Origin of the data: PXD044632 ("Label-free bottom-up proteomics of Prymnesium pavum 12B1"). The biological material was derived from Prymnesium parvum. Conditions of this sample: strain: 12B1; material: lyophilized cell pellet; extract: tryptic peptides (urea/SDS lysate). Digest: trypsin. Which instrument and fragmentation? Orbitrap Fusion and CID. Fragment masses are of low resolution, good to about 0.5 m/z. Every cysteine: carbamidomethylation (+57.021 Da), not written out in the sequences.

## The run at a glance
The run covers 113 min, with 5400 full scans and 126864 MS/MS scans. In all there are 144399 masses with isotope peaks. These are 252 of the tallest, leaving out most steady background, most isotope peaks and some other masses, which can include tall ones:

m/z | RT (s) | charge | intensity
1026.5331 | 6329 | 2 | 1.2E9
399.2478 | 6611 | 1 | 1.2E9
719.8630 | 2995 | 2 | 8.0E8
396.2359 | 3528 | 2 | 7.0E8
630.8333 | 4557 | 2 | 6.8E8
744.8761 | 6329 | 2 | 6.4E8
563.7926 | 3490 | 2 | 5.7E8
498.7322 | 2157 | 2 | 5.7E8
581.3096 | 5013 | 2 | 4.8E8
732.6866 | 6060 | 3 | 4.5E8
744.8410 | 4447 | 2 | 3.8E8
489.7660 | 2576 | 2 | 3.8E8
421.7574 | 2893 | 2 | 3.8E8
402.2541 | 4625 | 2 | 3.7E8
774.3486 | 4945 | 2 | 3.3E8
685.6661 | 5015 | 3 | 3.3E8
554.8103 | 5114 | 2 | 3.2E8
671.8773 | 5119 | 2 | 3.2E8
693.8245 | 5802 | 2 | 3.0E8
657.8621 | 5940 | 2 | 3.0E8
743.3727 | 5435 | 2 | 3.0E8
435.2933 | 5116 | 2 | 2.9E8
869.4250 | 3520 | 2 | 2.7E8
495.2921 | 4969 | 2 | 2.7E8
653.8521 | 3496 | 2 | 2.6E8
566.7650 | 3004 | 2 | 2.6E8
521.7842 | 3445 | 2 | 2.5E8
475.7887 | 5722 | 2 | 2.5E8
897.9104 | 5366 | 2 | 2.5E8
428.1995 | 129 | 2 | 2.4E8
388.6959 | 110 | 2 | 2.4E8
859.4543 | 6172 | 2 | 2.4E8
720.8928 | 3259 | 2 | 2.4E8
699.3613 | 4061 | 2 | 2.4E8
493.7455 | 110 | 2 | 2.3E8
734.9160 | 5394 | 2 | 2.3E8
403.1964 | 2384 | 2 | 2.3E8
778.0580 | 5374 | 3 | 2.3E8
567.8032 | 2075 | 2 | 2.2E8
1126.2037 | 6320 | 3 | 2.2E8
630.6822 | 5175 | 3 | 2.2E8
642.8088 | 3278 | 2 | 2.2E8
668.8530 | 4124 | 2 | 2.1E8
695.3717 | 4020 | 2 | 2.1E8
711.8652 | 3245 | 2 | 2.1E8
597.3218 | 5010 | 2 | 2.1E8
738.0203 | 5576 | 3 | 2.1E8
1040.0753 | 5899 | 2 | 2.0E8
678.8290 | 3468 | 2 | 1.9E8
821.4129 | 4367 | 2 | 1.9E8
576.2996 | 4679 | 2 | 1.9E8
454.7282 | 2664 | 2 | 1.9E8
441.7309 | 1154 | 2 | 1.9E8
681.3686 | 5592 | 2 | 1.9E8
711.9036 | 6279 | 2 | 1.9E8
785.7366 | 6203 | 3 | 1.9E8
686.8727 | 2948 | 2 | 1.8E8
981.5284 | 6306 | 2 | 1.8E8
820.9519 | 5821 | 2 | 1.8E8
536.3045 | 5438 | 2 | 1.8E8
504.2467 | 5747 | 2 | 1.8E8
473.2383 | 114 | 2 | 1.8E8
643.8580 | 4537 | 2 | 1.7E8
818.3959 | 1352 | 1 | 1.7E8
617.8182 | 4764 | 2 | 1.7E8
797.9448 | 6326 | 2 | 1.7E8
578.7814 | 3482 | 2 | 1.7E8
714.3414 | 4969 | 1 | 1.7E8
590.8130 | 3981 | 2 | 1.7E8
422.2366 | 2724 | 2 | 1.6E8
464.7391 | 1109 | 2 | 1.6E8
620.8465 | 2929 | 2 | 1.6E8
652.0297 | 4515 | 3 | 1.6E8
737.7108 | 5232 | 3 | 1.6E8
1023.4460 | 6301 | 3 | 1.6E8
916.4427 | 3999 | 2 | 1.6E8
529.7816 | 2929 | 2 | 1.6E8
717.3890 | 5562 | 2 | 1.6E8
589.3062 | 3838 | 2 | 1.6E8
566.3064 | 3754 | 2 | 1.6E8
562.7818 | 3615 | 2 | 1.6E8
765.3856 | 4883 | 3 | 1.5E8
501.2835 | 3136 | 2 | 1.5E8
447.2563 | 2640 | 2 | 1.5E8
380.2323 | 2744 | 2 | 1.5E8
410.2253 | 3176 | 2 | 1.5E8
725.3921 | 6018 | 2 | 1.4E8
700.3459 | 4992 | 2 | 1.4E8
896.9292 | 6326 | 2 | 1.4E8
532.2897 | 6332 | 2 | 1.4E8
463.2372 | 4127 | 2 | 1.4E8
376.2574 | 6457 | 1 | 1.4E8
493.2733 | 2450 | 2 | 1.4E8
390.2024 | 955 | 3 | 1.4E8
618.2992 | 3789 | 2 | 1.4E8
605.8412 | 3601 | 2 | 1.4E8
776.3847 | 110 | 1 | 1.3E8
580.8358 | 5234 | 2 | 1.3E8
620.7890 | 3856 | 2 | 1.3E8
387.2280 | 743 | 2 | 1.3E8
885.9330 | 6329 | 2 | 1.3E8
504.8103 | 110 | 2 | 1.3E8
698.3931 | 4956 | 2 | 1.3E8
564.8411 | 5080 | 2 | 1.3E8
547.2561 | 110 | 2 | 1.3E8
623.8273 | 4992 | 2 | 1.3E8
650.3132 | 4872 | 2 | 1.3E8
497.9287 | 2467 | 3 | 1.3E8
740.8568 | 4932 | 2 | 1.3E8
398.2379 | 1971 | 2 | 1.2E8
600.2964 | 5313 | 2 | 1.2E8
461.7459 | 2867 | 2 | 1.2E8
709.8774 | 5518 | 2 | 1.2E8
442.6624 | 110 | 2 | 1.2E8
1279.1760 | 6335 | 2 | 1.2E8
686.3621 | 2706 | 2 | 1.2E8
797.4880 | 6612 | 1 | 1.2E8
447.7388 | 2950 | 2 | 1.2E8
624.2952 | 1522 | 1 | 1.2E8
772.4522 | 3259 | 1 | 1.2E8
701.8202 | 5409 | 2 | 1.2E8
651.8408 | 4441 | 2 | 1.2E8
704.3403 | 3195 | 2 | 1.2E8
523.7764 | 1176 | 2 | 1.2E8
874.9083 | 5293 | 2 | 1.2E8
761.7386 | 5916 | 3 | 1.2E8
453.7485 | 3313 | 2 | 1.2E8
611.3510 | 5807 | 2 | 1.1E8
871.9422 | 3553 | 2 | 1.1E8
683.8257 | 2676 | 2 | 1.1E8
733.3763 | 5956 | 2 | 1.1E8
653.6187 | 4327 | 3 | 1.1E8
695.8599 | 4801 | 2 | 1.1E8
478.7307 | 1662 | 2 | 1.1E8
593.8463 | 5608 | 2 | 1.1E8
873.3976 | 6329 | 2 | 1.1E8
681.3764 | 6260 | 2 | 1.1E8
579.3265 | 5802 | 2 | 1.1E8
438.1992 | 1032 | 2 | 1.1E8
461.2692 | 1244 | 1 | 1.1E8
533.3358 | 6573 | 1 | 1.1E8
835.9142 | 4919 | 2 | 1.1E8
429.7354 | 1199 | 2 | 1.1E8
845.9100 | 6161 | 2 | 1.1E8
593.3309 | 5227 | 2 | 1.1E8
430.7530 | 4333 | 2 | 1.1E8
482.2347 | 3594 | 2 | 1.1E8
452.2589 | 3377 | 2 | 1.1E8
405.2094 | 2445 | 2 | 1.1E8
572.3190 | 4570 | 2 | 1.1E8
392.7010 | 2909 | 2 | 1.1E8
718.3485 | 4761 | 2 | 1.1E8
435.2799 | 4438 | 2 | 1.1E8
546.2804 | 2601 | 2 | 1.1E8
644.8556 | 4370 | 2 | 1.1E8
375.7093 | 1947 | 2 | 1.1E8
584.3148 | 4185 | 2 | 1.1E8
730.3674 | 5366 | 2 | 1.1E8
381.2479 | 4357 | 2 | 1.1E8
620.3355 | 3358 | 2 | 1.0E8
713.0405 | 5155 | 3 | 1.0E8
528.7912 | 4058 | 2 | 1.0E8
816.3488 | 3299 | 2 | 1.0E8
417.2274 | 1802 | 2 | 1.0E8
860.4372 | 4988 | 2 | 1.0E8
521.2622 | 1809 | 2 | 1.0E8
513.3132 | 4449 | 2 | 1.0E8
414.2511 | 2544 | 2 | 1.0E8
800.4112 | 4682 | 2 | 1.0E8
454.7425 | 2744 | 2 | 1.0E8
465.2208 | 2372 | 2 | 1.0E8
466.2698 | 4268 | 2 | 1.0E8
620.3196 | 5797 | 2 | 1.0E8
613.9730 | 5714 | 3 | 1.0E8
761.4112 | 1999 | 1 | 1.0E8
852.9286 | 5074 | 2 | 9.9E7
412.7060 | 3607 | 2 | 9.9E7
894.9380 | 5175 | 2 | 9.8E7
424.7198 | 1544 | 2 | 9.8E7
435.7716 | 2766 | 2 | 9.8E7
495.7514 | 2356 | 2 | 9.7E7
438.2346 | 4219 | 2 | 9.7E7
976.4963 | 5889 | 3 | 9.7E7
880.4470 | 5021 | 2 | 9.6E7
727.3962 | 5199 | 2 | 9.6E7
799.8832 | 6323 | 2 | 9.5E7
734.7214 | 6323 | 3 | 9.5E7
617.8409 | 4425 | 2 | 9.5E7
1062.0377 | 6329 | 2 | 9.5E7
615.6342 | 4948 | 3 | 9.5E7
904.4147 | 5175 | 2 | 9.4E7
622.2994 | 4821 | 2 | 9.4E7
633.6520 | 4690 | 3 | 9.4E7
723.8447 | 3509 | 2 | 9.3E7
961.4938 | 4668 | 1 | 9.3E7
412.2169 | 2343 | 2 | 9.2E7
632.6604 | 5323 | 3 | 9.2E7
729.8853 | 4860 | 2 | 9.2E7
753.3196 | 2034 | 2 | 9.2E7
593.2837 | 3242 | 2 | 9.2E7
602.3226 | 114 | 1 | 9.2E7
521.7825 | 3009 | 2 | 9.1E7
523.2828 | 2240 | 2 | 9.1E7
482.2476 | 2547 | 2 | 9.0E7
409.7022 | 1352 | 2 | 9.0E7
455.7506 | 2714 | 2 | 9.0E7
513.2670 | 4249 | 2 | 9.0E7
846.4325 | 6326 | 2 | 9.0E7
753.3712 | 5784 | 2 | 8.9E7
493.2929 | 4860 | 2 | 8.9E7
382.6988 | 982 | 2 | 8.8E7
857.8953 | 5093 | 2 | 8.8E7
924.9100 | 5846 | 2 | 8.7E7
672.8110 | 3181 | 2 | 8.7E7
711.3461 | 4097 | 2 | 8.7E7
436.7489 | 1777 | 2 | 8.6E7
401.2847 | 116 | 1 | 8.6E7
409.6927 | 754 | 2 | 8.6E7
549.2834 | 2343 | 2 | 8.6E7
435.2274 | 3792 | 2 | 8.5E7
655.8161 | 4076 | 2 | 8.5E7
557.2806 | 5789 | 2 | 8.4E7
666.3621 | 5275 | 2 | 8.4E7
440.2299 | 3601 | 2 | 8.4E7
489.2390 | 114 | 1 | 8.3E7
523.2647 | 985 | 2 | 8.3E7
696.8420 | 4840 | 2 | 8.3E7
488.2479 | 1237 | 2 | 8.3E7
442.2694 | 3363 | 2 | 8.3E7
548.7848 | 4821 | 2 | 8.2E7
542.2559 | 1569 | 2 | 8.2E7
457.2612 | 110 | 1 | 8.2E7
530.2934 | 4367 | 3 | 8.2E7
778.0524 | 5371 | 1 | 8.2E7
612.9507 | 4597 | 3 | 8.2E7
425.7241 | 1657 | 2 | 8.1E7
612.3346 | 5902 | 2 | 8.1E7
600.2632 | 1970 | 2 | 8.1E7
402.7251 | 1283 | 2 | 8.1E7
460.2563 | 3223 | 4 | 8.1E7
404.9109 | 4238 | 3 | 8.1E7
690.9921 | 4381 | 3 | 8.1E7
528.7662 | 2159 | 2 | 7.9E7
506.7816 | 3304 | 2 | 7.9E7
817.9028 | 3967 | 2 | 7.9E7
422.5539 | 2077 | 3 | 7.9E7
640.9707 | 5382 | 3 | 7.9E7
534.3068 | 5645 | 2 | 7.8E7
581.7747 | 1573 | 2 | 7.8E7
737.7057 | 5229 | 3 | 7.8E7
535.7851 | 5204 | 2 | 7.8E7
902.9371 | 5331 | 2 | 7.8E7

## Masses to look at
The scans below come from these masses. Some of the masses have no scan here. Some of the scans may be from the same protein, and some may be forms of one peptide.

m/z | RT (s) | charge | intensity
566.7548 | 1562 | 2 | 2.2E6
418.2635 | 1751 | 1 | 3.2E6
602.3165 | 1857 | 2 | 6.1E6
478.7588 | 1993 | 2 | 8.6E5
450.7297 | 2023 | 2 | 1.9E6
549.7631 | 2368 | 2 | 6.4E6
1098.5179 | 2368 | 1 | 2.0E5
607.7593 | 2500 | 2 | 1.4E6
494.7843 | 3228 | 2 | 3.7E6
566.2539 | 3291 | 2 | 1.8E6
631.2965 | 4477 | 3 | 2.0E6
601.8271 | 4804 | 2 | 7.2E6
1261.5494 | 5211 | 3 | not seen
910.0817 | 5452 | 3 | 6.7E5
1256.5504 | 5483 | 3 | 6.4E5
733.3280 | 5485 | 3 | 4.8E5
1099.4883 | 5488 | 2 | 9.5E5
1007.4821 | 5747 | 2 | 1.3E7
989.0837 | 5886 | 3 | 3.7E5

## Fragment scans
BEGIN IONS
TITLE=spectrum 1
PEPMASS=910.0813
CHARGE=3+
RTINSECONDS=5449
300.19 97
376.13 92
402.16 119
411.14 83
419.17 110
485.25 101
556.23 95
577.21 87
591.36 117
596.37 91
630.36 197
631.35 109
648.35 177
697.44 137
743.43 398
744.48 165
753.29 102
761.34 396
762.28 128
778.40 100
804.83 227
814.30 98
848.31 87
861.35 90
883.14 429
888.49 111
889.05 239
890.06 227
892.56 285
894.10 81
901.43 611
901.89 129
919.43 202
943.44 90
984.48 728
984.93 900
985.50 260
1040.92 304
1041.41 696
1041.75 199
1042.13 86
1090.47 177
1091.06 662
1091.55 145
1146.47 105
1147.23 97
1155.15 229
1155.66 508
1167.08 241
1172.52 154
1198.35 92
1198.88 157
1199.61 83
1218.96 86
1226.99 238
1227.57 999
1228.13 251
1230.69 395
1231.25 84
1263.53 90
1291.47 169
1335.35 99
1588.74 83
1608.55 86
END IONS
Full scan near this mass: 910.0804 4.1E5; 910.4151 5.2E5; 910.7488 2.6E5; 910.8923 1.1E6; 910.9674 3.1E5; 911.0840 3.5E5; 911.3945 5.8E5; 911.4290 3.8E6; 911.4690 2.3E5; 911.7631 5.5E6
Peak identities:
mz,ion
814.30,y14++
984.93,y17++
1041.41,y18++
1090.47,y19++
1155.15,y20++
1198.88,y21++
1227.57,y22++
861.35,y24+++
648.35,b7
761.34,b8
402.16,b5-H2O
630.36,b7-H2O
1291.47,y24++ or b24++
762.28,b8 13C
Likeliest peptide: M[Oxidation]GAGSEVLPDETVISDVM[Oxidation]GDRFENK
Est. probability: 90%
Lower-ranked matches: none close
From: Uncharacterized protein (AB1Y20_013876, A0AB34IHR0)

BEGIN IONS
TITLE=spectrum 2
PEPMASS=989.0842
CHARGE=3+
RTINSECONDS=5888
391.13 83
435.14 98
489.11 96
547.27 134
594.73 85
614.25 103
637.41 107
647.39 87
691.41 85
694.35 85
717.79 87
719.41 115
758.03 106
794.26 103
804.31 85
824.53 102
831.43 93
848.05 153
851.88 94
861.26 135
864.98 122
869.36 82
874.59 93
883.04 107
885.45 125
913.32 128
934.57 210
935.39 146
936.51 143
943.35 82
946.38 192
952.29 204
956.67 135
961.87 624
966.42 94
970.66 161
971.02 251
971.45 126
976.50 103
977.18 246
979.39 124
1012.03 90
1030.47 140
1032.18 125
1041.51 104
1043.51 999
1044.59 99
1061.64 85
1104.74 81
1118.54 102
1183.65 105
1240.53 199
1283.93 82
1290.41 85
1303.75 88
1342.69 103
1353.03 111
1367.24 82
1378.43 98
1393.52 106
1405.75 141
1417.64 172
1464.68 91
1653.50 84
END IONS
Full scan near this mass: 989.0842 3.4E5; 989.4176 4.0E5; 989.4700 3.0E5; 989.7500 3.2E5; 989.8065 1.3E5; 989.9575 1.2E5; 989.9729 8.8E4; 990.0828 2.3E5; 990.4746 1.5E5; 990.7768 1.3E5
Peak identities:
mz,ion
647.39,y5
934.57,y8
1378.43,y12
848.05,y16++
913.32,y17++
961.87,y18++
1043.51,b12
794.26,b18++
851.88,b19++
1353.03,b28++
869.36,b10-H2O
1417.64,b29++ or y29-H2O++
935.39,y8 13C
1044.59,b12 13C
Likeliest peptide: LGDMGLGGEGGVPMGDGSDDVDESAEKEEL
Est. probability: 90%
Lower-ranked matches: none close
From: Saposin B-type domain-containing protein (AB1Y20_013267, A0AB34IMY7)

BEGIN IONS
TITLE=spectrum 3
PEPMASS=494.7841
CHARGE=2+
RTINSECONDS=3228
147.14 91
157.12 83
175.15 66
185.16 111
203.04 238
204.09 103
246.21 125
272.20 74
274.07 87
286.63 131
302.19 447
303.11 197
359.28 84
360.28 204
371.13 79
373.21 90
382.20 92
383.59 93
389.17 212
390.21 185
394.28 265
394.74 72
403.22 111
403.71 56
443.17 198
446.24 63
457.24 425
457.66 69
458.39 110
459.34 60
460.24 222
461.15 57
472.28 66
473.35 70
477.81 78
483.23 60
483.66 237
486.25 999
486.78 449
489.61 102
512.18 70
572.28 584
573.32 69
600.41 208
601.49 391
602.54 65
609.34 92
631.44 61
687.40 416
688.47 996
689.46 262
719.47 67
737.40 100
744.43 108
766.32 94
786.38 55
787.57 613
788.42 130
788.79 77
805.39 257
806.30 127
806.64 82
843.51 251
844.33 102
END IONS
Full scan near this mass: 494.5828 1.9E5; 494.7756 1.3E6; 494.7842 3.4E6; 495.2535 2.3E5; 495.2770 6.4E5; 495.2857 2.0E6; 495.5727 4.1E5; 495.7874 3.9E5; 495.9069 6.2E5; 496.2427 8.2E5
Peak identities:
mz,ion
147.14,y1
246.21,y2
359.28,y3
472.28,y4
272.20,y5++
600.41,y6
687.40,y7
786.38,y8
203.04,b2
302.19,b3
389.17,b4
446.24,b5
185.16,b2-H2O
371.13,b4-H2O
175.15,a2
274.07,a3
486.25,p-H2O++
Likeliest peptide: SDVSGAILVK
Est. probability: 99%
Lower-ranked matches: none close
From: MHD domain-containing protein (AB1Y20_016613, A0AB34IAB7)

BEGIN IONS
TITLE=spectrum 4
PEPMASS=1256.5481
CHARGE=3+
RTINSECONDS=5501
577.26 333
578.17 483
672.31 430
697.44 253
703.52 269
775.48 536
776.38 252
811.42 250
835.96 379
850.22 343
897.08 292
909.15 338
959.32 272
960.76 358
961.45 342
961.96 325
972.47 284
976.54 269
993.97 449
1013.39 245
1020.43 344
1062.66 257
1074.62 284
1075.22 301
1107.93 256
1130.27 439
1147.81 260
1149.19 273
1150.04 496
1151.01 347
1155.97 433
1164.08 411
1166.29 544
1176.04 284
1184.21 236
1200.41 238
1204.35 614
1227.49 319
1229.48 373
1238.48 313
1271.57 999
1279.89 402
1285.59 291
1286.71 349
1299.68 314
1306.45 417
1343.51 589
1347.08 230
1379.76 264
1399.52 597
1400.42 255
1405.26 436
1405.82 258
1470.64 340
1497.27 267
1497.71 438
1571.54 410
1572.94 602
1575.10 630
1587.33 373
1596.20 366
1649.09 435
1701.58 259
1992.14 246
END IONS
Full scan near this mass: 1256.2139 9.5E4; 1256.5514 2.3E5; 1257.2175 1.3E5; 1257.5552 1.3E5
Peak identities:
mz,ion
577.26,y5
775.48,y7
1074.62,y11
1285.59,y13
1399.52,y15
1470.64,y16
1571.54,y17
1200.41,y24++
1306.45,y26++
1575.10,y31++
1649.09,y32++
1271.57,b12
1149.19,b21++
1347.08,b26++
697.44,b7-H2O
776.38,y7 13C
1400.42,y15 13C
Likeliest peptide: IGNSVFPGHCSDPTCSQFGFTAGGPNGGGQPTPMMAK as its M+1 isotope
Est. probability: 95%
Lower-ranked matches: none close
From: dolichyl-diphosphooligosaccharide--protein glycotransferase (AB1Y20_013171, A0AB34IKS8)

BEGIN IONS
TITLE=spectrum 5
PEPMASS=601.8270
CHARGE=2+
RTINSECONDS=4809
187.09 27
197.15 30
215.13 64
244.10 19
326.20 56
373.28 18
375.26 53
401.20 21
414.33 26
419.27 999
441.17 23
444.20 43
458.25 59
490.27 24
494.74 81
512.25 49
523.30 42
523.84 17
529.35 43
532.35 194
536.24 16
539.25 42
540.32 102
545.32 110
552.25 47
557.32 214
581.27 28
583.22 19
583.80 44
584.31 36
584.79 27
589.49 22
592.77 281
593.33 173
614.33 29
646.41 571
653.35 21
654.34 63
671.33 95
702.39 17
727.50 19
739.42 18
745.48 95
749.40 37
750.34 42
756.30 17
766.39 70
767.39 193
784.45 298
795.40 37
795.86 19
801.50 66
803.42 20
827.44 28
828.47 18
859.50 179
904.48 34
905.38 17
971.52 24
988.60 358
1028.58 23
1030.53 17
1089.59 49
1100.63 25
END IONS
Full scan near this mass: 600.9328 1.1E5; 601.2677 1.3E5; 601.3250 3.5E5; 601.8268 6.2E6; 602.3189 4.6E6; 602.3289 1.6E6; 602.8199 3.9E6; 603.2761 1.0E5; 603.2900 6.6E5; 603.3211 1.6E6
Peak identities:
mz,ion
419.27,y3
532.35,y4
646.41,y5
745.48,y6
859.50,y7
988.60,y8
494.74,y8++
1089.59,y9
545.32,y9++
215.13,b2
458.25,b4
557.32,b5
671.33,b6
784.45,b7
1028.58,b9
401.20,y3-H2O
971.52,y8-NH3
197.15,b2-H2O
326.20,b3-H2O
441.17,b4-NH3
539.25,b5-H2O
540.32,b5-NH3
653.35,b6-H2O
654.34,b6-NH3
766.39,b7-H2O
767.39,b7-NH3
187.09,a2
529.35,a5
592.77,p-H2O++
Likeliest peptide: ITENVNLPFR
Est. probability: 99%
Lower-ranked matches: none close
From: MHD domain-containing protein (AB1Y20_016613, A0AB34IAB7)

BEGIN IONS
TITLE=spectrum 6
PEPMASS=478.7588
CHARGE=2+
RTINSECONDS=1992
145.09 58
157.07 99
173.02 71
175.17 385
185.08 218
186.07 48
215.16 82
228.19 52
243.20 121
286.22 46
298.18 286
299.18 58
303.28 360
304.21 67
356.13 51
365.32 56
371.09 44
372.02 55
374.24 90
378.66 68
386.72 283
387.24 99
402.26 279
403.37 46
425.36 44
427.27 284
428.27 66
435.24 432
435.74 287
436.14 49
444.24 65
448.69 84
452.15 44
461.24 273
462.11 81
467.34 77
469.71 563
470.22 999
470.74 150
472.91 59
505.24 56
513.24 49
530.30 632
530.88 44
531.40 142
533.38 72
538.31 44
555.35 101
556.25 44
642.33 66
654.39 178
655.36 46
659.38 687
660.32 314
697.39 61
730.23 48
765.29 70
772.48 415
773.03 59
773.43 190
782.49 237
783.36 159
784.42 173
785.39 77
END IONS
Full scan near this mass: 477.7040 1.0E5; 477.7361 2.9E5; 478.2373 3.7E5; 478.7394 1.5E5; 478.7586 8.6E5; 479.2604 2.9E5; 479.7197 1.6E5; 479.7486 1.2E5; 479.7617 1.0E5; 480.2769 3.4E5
Peak identities:
mz,ion
175.17,y1
303.28,y2
402.26,y3
530.30,y4
659.38,y5
772.48,y6
386.72,y6++
435.24,y7++
185.08,b2
298.18,b3
427.27,b4
555.35,b5
654.39,b6
782.49,b7
286.22,y2-NH3
513.24,y4-NH3
642.33,y5-NH3
538.31,b5-NH3
157.07,a2 or y1-H2O
470.22,p-H2O++
403.37,y3 13C
428.27,b4 13C
556.25,b5 13C
655.36,b6 13C
660.32,y5 13C
Likeliest peptide: SPLEQVQR
Est. probability: 99%
Lower-ranked matches: none close
From: Saposin B-type domain-containing protein (AB1Y20_013267, A0AB34IMY7)

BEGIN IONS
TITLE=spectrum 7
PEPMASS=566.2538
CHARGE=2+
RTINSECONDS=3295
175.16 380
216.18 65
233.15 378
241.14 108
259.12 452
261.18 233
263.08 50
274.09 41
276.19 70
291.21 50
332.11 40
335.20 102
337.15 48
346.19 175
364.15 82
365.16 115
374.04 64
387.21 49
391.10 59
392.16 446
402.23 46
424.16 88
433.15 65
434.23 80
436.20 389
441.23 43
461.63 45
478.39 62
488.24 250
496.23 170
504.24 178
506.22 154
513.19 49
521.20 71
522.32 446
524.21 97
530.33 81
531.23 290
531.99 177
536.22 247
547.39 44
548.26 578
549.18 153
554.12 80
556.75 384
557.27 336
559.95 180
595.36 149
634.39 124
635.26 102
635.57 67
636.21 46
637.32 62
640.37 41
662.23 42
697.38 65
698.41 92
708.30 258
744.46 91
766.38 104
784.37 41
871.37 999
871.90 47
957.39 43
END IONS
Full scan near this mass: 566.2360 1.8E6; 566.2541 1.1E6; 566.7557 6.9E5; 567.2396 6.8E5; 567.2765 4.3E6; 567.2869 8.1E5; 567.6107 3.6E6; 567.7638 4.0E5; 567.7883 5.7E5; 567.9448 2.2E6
Peak identities:
mz,ion
175.16,y1
335.20,y2
434.23,y3
548.26,y4
708.30,y5
871.37,y6
436.20,y6++
261.18,b2
424.16,b3
698.41,b5
957.39,b7
531.23,y4-NH3
233.15,a2
557.27,p-H2O++
549.18,y4 13C
Likeliest peptide: FIYCNVCR
Est. probability: 99%
Lower-ranked matches: none close
From: Saposin B-type domain-containing protein (AB1Y20_013267, A0AB34IMY7)

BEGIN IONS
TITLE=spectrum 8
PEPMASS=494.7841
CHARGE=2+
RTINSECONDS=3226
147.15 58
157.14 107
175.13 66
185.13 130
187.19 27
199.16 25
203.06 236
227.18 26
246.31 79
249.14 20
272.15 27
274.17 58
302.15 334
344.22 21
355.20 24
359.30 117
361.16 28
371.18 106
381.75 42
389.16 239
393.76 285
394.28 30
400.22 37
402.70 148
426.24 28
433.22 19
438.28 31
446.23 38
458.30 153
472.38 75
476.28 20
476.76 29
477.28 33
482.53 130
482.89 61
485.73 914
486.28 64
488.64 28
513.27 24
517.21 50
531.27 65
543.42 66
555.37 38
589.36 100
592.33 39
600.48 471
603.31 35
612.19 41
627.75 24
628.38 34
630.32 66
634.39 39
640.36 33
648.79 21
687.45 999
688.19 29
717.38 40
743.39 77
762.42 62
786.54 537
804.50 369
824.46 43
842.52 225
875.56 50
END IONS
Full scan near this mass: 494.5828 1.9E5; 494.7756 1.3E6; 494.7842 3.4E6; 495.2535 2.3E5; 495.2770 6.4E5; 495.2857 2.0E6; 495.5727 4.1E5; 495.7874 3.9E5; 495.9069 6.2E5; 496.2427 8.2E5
The same precursor as scan 3 and at about the same time. Shared peaks include scan 3's b5, y1, y2, y3, y4, y6, y7 and y8.
Peak identities:
mz,ion
147.15,y1
246.31,y2
359.30,y3
472.38,y4
543.42,y5
600.48,y6
687.45,y7
344.22,y7++
786.54,y8
393.76,y8++
203.06,b2
302.15,b3
389.16,b4
446.23,b5
517.21,b6
630.32,b7
743.39,b8
842.52,b9
185.13,b2-H2O
371.18,b4-H2O
824.46,b9-H2O
175.13,a2
274.17,a3
361.16,a4
485.73,p-H2O++
Likeliest peptide: SDVSGAILVK
Est. probability: 99%
Lower-ranked matches: none close
From: MHD domain-containing protein (AB1Y20_016613, A0AB34IAB7)

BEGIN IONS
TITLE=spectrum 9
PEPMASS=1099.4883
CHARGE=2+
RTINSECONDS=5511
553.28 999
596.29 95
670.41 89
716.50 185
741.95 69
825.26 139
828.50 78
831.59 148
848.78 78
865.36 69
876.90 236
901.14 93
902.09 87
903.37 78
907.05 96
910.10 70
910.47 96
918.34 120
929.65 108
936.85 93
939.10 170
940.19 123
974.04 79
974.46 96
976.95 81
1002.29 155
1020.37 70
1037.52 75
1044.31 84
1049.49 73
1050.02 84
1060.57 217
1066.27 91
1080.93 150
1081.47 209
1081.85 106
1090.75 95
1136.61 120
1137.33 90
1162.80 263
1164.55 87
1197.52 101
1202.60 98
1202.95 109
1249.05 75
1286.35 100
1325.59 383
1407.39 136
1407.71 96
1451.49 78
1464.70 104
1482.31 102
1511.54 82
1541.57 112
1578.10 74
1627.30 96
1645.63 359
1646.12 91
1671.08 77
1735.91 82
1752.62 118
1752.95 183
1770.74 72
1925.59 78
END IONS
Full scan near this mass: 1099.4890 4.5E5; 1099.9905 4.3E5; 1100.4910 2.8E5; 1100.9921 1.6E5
Peak identities:
mz,ion
553.28,y5
716.50,y6
1002.29,y9
1325.59,y11
1511.54,y12
828.50,y14++
1752.95,y15
876.90,y15++
1050.02,y18++
1482.31,b13
1645.63,b14
903.37,y16-H2O++
1090.75,p-H2O++
Likeliest peptide: VCDAPGSWYCTGQYPPALR
Est. probability: 99%
Lower-ranked matches: none close
From: dolichyl-diphosphooligosaccharide--protein glycotransferase (AB1Y20_013171, A0AB34IKS8)

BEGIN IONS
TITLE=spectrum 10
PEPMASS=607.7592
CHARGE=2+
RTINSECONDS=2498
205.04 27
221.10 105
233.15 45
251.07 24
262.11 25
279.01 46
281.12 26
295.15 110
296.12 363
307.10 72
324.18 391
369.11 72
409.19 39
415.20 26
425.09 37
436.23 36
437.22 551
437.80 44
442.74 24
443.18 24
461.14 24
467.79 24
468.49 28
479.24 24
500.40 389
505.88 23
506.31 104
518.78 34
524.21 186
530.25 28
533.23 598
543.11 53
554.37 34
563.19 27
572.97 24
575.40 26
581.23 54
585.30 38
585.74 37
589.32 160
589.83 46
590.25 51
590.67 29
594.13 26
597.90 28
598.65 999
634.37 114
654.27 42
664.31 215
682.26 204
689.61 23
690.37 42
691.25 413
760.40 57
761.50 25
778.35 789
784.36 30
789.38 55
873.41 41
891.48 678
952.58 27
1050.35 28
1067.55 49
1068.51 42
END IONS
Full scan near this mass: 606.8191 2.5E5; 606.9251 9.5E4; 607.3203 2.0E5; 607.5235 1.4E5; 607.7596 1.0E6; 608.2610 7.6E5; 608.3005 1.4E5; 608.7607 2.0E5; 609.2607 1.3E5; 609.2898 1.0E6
Peak identities:
mz,ion
307.10,y2
436.23,y3
533.23,y4
634.37,y5
691.25,y6
778.35,y7
891.48,y8
324.18,b2
437.22,b3
524.21,b4
581.23,b5
682.26,b6
760.40,y7-H2O
873.41,y8-H2O
506.31,b4-H2O
563.19,b5-H2O
664.31,b6-H2O
1050.35,b9-H2O
296.12,a2
409.19,a3
654.27,a6
598.65,p-H2O++
761.50,y7-H2O 13C
Likeliest peptide: CYLSGTPECK
Est. probability: 99%
Lower-ranked matches: none close
From: MHD domain-containing protein (AB1Y20_016613, A0AB34IAB7)

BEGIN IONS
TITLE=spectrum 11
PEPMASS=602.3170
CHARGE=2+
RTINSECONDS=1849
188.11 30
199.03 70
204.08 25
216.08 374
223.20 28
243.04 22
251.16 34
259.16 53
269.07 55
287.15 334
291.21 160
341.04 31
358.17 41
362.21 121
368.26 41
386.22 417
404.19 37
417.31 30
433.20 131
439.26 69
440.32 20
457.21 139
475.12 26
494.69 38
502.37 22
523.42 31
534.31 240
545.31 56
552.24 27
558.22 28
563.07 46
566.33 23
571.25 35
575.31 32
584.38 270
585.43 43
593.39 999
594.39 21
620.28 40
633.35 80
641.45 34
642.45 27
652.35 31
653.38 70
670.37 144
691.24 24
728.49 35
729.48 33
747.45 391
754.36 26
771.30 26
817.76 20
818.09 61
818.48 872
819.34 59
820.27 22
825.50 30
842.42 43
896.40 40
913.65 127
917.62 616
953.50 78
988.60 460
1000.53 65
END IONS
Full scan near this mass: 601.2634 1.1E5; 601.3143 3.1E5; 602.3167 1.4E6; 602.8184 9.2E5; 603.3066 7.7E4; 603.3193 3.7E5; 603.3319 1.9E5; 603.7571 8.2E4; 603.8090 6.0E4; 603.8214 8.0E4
Peak identities:
mz,ion
204.08,y2
291.21,y3
362.21,y4
433.20,y5
534.31,y6
633.35,y7
747.45,y8
818.48,y9
917.62,y10
988.60,y11
545.31,y12++
216.08,b2
287.15,b3
386.22,b4
457.21,b5
571.25,b6
670.37,b7
842.42,b9
913.65,b10
1000.53,b11
199.03,b2-NH3
269.07,b3-H2O
368.26,b4-H2O
439.26,b5-H2O
652.35,b7-H2O
653.38,b7-NH3
754.36,b8-NH3
825.50,b9-NH3
896.40,b10-NH3
188.11,a2
259.16,a3
358.17,a4
593.39,p-H2O++
819.34,y9 13C
Likeliest peptide: NTAVANVTAASGK
Est. probability: 99%
Lower-ranked matches: none close
From: MHD domain-containing protein (AB1Y20_016613, A0AB34IAB7)

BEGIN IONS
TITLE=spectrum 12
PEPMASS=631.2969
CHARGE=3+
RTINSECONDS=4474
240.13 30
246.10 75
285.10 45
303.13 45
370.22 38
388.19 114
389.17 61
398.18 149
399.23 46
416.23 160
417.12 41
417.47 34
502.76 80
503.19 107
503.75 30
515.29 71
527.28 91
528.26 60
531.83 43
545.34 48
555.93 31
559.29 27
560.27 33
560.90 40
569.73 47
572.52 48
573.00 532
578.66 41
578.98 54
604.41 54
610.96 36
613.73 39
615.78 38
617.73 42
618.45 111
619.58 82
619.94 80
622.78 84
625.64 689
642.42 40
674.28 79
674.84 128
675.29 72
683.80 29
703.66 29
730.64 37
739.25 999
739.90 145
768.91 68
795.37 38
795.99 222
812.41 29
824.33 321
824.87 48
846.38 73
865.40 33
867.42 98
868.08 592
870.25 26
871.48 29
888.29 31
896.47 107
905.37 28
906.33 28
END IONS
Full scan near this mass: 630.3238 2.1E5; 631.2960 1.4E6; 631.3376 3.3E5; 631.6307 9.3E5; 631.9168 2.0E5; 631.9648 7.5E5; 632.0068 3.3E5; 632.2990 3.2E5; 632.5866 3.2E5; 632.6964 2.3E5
Peak identities:
mz,ion
905.37,y7
503.19,y8++
560.27,y9++
617.73,y10++
674.28,y11++
739.25,y12++
795.37,y13++
867.42,y15++
303.13,b4
416.23,b5
545.34,b6
285.10,b4-H2O
398.18,b5-H2O
527.28,b6-H2O
388.19,y3-H2O or a5
824.33,y14++ or b15++
625.64,p-H2O+++
399.23,b5-H2O 13C
417.12,b5 13C
Likeliest peptide: TGSGIEIDDVSFHQCVK
Est. probability: 99%
Lower-ranked matches: none close
From: MHD domain-containing protein (AB1Y20_016613, A0AB34IAB7)

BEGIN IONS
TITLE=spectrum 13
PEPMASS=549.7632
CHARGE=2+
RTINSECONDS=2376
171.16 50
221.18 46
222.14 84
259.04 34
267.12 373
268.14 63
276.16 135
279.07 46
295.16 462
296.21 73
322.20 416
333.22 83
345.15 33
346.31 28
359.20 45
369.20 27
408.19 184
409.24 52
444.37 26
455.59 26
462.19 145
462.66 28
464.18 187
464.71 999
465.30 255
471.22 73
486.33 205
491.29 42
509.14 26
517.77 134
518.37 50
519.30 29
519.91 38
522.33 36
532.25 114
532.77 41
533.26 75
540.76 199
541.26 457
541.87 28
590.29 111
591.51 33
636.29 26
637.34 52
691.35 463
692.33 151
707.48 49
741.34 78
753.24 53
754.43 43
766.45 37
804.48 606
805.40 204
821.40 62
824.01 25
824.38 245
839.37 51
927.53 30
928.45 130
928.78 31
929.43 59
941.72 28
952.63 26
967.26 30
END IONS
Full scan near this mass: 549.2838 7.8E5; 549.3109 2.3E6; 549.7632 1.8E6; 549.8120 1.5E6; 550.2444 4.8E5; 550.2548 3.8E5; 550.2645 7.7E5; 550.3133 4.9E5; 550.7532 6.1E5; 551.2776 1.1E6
Peak identities:
mz,ion
276.16,y2
333.22,y3
462.19,y4
590.29,y5
691.35,y6
804.48,y7
295.16,b2
408.19,b3
637.34,b5
766.45,b6
491.29,b4-H2O
267.12,a2
540.76,p-H2O++
409.24,b3 13C
692.33,y6 13C
Likeliest peptide: MYITQEGTR
Est. probability: 99%
Lower-ranked matches: none close
From: MHD domain-containing protein (AB1Y20_016613, A0AB34IAB7)

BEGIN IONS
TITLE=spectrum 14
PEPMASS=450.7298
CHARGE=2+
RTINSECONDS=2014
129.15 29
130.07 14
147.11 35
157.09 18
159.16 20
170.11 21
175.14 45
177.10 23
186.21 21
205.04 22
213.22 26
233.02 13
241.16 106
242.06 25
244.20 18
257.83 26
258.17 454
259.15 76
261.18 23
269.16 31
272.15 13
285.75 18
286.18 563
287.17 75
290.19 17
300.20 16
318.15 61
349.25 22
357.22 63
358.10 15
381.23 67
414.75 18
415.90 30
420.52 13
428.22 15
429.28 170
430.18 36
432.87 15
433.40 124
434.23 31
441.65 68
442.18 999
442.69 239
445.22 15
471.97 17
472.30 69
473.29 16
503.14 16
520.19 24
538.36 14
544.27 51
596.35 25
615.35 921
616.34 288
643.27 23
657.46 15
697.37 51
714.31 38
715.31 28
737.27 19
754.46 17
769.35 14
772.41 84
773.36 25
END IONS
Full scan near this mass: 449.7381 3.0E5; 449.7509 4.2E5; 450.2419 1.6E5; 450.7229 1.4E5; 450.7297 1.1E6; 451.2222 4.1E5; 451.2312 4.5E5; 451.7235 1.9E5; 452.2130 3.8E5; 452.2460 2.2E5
Peak identities:
mz,ion
147.11,y1
261.18,y2
429.28,y4
544.27,y5
615.35,y6
714.31,y7
286.18,b2
357.22,b3
472.30,b4
129.15,y1-H2O
697.37,y7-NH3
258.17,a2
442.18,p-H2O++
442.69,p-NH3++
358.10,b3 13C
430.18,y4 13C
473.29,b4 13C
616.34,y6 13C
Likeliest peptide: WVADPANK
Est. probability: 99%
Lower-ranked matches: none close
From: dolichyl-diphosphooligosaccharide--protein glycotransferase (AB1Y20_013171, A0AB34IKS8)

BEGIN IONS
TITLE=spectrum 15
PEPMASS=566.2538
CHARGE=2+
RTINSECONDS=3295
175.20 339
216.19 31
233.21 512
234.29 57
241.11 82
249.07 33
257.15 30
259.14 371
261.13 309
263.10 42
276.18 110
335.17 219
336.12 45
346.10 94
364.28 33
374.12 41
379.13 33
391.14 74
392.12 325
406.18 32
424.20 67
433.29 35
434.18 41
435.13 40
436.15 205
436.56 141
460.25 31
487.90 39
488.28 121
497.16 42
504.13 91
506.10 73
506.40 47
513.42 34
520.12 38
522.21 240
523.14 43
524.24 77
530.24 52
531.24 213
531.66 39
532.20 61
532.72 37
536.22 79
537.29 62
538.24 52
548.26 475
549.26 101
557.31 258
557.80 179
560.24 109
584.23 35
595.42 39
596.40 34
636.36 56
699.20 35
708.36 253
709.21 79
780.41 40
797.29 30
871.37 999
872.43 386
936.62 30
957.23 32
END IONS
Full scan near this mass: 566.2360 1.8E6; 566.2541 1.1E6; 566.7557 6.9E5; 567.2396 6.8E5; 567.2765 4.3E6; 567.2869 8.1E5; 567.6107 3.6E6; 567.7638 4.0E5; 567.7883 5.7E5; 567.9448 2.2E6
The same precursor as scan 7 and at about the same time. The peaks in common include that scan's b3, y1, y2, y3, y4, y5, y6 and y6++.
Peak identities:
mz,ion
175.20,y1
335.17,y2
434.18,y3
548.26,y4
708.36,y5
871.37,y6
436.15,y6++
261.13,b2
424.20,b3
584.23,b4
797.29,b6
530.24,y4-H2O
531.24,y4-NH3
406.18,b3-H2O
780.41,b6-NH3
233.21,a2
557.31,p-H2O++
549.26,y4 13C
709.21,y5 13C
872.43,y6 13C
Likeliest peptide: FIYCNVCR
Est. probability: 99%
Lower-ranked matches: none close
From: Saposin B-type domain-containing protein (AB1Y20_013267, A0AB34IMY7)

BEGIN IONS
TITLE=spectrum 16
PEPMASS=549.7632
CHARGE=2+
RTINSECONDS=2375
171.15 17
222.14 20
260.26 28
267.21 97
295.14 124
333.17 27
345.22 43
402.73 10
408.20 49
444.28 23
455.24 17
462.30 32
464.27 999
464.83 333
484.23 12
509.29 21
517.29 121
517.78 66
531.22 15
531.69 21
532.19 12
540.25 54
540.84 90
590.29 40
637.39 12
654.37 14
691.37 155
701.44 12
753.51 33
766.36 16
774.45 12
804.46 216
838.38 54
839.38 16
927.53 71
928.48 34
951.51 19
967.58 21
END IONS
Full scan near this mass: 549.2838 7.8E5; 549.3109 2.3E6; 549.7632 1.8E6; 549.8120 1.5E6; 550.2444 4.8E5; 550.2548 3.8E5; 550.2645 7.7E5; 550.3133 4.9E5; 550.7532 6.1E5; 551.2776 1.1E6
The same precursor as scan 13 and at about the same time. Recurring here: that scan's b2, b3, b6, y3, y4, y5, y6 and y7.
Peak identities:
mz,ion
333.17,y3
462.30,y4
590.29,y5
691.37,y6
804.46,y7
967.58,y8
295.14,b2
408.20,b3
509.29,b4
766.36,b6
444.28,y4-H2O
267.21,a2
540.84,p-H2O++
Likeliest peptide: MYITQEGTR
Est. probability: 99%
Lower-ranked matches: none close
From: MHD domain-containing protein (AB1Y20_016613, A0AB34IAB7)

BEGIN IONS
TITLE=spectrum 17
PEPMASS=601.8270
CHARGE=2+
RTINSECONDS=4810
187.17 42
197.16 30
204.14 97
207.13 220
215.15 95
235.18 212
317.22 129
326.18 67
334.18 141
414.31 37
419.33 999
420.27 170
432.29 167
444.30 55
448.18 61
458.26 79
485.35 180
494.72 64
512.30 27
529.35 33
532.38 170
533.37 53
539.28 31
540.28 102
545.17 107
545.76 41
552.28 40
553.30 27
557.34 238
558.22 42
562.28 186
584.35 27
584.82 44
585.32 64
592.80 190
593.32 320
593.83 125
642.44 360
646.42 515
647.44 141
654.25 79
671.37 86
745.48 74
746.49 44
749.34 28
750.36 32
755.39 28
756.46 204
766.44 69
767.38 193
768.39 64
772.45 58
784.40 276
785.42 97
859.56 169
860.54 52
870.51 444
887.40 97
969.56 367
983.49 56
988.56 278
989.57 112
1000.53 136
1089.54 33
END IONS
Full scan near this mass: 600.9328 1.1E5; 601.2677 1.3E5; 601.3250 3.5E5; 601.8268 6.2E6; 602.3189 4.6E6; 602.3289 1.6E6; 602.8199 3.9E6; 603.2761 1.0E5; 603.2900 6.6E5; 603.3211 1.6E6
Same precursor as scan 5 and at about the same time. Recurring here: scan 5's y3, y4, y5, y6, y7, y8, y8++ and y9.
Peak identities:
mz,ion
419.33,y3
532.38,y4
646.42,y5
745.48,y6
859.56,y7
988.56,y8
494.72,y8++
1089.54,y9
215.15,b2
458.26,b4
557.34,b5
671.37,b6
784.40,b7
197.16,b2-H2O
326.18,b3-H2O
539.28,b5-H2O
540.28,b5-NH3
766.44,b7-H2O
767.38,b7-NH3
187.17,a2
529.35,a5
756.46,a7
592.80,p-H2O++
420.27,y3 13C
533.37,y4 13C
558.22,b5 13C
647.44,y5 13C
746.49,y6 13C
768.39,b7-NH3 13C
785.42,b7 13C
860.54,y7 13C
989.57,y8 13C
Likeliest peptide: ITENVNLPFR
Est. probability: 99%
Lower-ranked matches: none close
From: MHD domain-containing protein (AB1Y20_016613, A0AB34IAB7)

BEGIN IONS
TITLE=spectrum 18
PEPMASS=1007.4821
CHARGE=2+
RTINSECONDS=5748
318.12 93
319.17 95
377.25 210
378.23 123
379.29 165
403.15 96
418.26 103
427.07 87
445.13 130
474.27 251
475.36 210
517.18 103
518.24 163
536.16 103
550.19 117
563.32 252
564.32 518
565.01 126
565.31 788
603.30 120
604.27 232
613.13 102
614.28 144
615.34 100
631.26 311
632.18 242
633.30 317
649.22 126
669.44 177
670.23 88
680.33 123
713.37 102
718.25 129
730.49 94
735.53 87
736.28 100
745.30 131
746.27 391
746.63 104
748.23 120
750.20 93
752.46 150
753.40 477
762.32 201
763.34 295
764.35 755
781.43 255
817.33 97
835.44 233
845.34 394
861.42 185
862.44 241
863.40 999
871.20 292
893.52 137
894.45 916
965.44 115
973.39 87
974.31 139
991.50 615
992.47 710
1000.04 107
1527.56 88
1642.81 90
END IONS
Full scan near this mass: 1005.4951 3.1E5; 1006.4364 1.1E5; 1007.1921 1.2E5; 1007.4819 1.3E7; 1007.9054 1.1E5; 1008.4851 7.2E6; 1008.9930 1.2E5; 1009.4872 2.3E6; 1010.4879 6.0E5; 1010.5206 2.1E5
Peak identities: nothing assigned
Likeliest peptide: unknown

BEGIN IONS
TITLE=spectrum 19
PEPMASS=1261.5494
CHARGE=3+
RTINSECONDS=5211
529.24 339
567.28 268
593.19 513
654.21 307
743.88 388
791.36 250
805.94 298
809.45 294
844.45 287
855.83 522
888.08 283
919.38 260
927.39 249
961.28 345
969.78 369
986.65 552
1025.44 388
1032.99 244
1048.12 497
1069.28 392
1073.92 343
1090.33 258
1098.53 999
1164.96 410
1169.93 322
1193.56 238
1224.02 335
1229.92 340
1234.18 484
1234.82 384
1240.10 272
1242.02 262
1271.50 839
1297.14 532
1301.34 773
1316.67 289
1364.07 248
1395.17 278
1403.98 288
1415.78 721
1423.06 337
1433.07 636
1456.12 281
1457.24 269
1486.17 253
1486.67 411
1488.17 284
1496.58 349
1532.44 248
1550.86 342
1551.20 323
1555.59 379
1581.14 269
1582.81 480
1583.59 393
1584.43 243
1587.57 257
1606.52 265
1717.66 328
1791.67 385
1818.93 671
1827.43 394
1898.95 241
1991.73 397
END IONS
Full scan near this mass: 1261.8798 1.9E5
Peak identities:
mz,ion
593.19,y5
791.36,y7
919.38,y8
1090.33,y11
1301.34,y13
1415.78,y15
1486.67,y16
743.88,y16++
1587.57,y17
1791.67,y19
969.78,y20++
1224.02,y36+++
1069.28,b10
1271.50,b12
1991.73,b18
1098.53,b20++
1242.02,b24++
1403.98,b28++
1433.07,b29++
1496.58,b30++
1717.66,b34++
1818.93,b36++
1395.17,b28-H2O++
Likeliest peptide: IGNSVFPGHCSDPTCSQFGFTAGGPNGGGQPTPM[Oxidation]MAK
Est. probability: 65%
Lower-ranked matches: IGNSVFPGHCSDPTCSQFGFTAGGPNGGGQPTPMM[Oxidation]AK, probability 25%
The peaks do not settle the modification site.
From: dolichyl-diphosphooligosaccharide--protein glycotransferase (AB1Y20_013171, A0AB34IKS8)

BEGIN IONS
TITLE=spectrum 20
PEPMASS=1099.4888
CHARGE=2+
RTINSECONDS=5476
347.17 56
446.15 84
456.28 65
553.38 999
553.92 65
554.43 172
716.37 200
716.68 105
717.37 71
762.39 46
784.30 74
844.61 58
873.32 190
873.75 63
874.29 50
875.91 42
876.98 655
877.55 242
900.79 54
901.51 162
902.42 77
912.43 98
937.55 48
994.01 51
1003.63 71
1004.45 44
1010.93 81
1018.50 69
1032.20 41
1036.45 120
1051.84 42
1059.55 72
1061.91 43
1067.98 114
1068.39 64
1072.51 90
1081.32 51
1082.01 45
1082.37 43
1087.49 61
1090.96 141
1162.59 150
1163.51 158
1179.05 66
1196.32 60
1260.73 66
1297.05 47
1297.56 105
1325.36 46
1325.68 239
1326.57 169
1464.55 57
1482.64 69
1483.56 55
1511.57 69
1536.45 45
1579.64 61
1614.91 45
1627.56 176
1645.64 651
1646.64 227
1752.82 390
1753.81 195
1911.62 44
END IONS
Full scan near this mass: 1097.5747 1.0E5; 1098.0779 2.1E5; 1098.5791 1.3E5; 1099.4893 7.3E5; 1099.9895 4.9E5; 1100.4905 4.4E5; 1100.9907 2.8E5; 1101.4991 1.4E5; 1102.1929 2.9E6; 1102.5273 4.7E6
The same precursor as scan 9. Shared peaks include that scan's b13, b14, y5, y6, y11, y15 and y15++.
Peak identities:
mz,ion
456.28,y4
553.38,y5
716.37,y6
844.61,y7
901.51,y8
1162.59,y10
1325.68,y11
1752.82,y15
876.98,y15++
912.43,y16++
446.15,b4
873.32,b8
1036.45,b9
1297.56,b11
1482.64,b13
1645.64,b14
1018.50,b9-H2O
1464.55,b13-H2O
1627.56,b14-H2O
347.17,a3
902.42,y8 13C
1326.57,y11 13C
1483.56,b13 13C
1646.64,b14 13C
1753.81,y15 13C
Likeliest peptide: VCDAPGSWYCTGQYPPALR
Est. probability: 99%
Lower-ranked matches: none close
From: dolichyl-diphosphooligosaccharide--protein glycotransferase (AB1Y20_013171, A0AB34IKS8)

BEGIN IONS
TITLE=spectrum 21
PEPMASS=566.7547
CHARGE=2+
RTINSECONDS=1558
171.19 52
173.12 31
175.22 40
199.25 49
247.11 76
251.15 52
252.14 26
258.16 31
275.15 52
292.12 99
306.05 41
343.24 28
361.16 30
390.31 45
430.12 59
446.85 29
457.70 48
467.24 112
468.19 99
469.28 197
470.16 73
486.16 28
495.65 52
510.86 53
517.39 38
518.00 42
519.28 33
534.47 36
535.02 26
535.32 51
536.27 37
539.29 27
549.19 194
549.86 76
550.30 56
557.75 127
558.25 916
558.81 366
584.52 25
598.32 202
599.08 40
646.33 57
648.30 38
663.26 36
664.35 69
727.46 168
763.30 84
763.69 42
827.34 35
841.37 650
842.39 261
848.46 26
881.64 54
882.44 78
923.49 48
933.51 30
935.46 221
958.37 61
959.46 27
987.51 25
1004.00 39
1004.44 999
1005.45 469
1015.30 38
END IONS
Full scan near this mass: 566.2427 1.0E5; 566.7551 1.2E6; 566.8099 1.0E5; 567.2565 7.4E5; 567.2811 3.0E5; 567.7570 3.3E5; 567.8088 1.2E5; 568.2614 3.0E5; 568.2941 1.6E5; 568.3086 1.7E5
Peak identities:
mz,ion
175.22,y1
469.28,y3
598.32,y4
727.46,y5
841.37,y6
1004.44,y7
292.12,b2
535.32,b4
664.35,b5
827.34,b6
958.37,b7
987.51,y7-NH3
275.15,b2-NH3
646.33,b5-H2O
558.25,p-H2O++
470.16,y3 13C
842.39,y6 13C
959.46,b7 13C
1005.45,y7 13C
Likeliest peptide: KYNEEYMR
Est. probability: 99%
Lower-ranked matches: none close
From: dolichyl-diphosphooligosaccharide--protein glycotransferase (AB1Y20_013171, A0AB34IKS8)

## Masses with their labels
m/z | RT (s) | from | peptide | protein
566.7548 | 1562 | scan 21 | KYNEEYMR | dolichyl-diphosphooligosaccharide--protein glycotransferase (A0AB34IKS8)
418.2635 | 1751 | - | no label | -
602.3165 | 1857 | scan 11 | NTAVANVTAASGK | MHD domain-containing protein (A0AB34IAB7)
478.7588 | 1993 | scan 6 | SPLEQVQR | Saposin B-type domain-containing protein (A0AB34IMY7)
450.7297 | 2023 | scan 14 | WVADPANK | dolichyl-diphosphooligosaccharide--protein glycotransferase (A0AB34IKS8)
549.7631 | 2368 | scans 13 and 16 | MYITQEGTR | MHD domain-containing protein (A0AB34IAB7)
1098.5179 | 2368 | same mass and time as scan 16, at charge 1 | MYITQEGTR | MHD domain-containing protein (A0AB34IAB7)
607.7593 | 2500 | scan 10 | CYLSGTPECK | MHD domain-containing protein (A0AB34IAB7)
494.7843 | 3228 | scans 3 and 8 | SDVSGAILVK | MHD domain-containing protein (A0AB34IAB7)
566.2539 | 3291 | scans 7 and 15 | FIYCNVCR | Saposin B-type domain-containing protein (A0AB34IMY7)
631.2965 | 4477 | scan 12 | TGSGIEIDDVSFHQCVK | MHD domain-containing protein (A0AB34IAB7)
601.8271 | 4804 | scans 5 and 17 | ITENVNLPFR | MHD domain-containing protein (A0AB34IAB7)
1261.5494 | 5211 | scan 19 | IGNSVFPGHCSDPTCSQFGFTAGGPNGGGQPTPM[Oxidation]MAK (site uncertain) | dolichyl-diphosphooligosaccharide--protein glycotransferase (A0AB34IKS8)
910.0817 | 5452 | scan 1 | M[Oxidation]GAGSEVLPDETVISDVM[Oxidation]GDRFENK | Uncharacterized protein (A0AB34IHR0)
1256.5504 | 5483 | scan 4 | IGNSVFPGHCSDPTCSQFGFTAGGPNGGGQPTPMMAK as its M+1 isotope | dolichyl-diphosphooligosaccharide--protein glycotransferase (A0AB34IKS8)
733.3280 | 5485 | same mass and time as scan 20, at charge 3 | VCDAPGSWYCTGQYPPALR | dolichyl-diphosphooligosaccharide--protein glycotransferase (A0AB34IKS8)
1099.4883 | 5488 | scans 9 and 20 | VCDAPGSWYCTGQYPPALR | dolichyl-diphosphooligosaccharide--protein glycotransferase (A0AB34IKS8)
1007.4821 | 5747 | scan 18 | no label | -
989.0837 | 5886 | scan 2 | LGDMGLGGEGGVPMGDGSDDVDESAEKEEL | Saposin B-type domain-containing protein (A0AB34IMY7)

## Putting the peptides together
- Scans 2, 6, 7 and 15: 3 peptides of Saposin B-type domain-containing protein (AB1Y20_013267, A0AB34IMY7). These scans cover residues 58-65, 177-184 and 248-277 of its 277 residues.
- Scans 3, 5, 8, 10, 11, 12, 13, 16 and 17: 6 peptides of MHD domain-containing protein (AB1Y20_016613, A0AB34IAB7). These scans cover residues 131-139, 194-213, 236-252, 278-287 and 328-340 of its 431 residues.
- Scans 4, 9, 14, 19, 20 and 21: 4 peptides of dolichyl-diphosphooligosaccharide--protein glycotransferase (AB1Y20_013171, A0AB34IKS8). These scans cover residues 652-688, 735-761 and 786-793 of its 806 residues.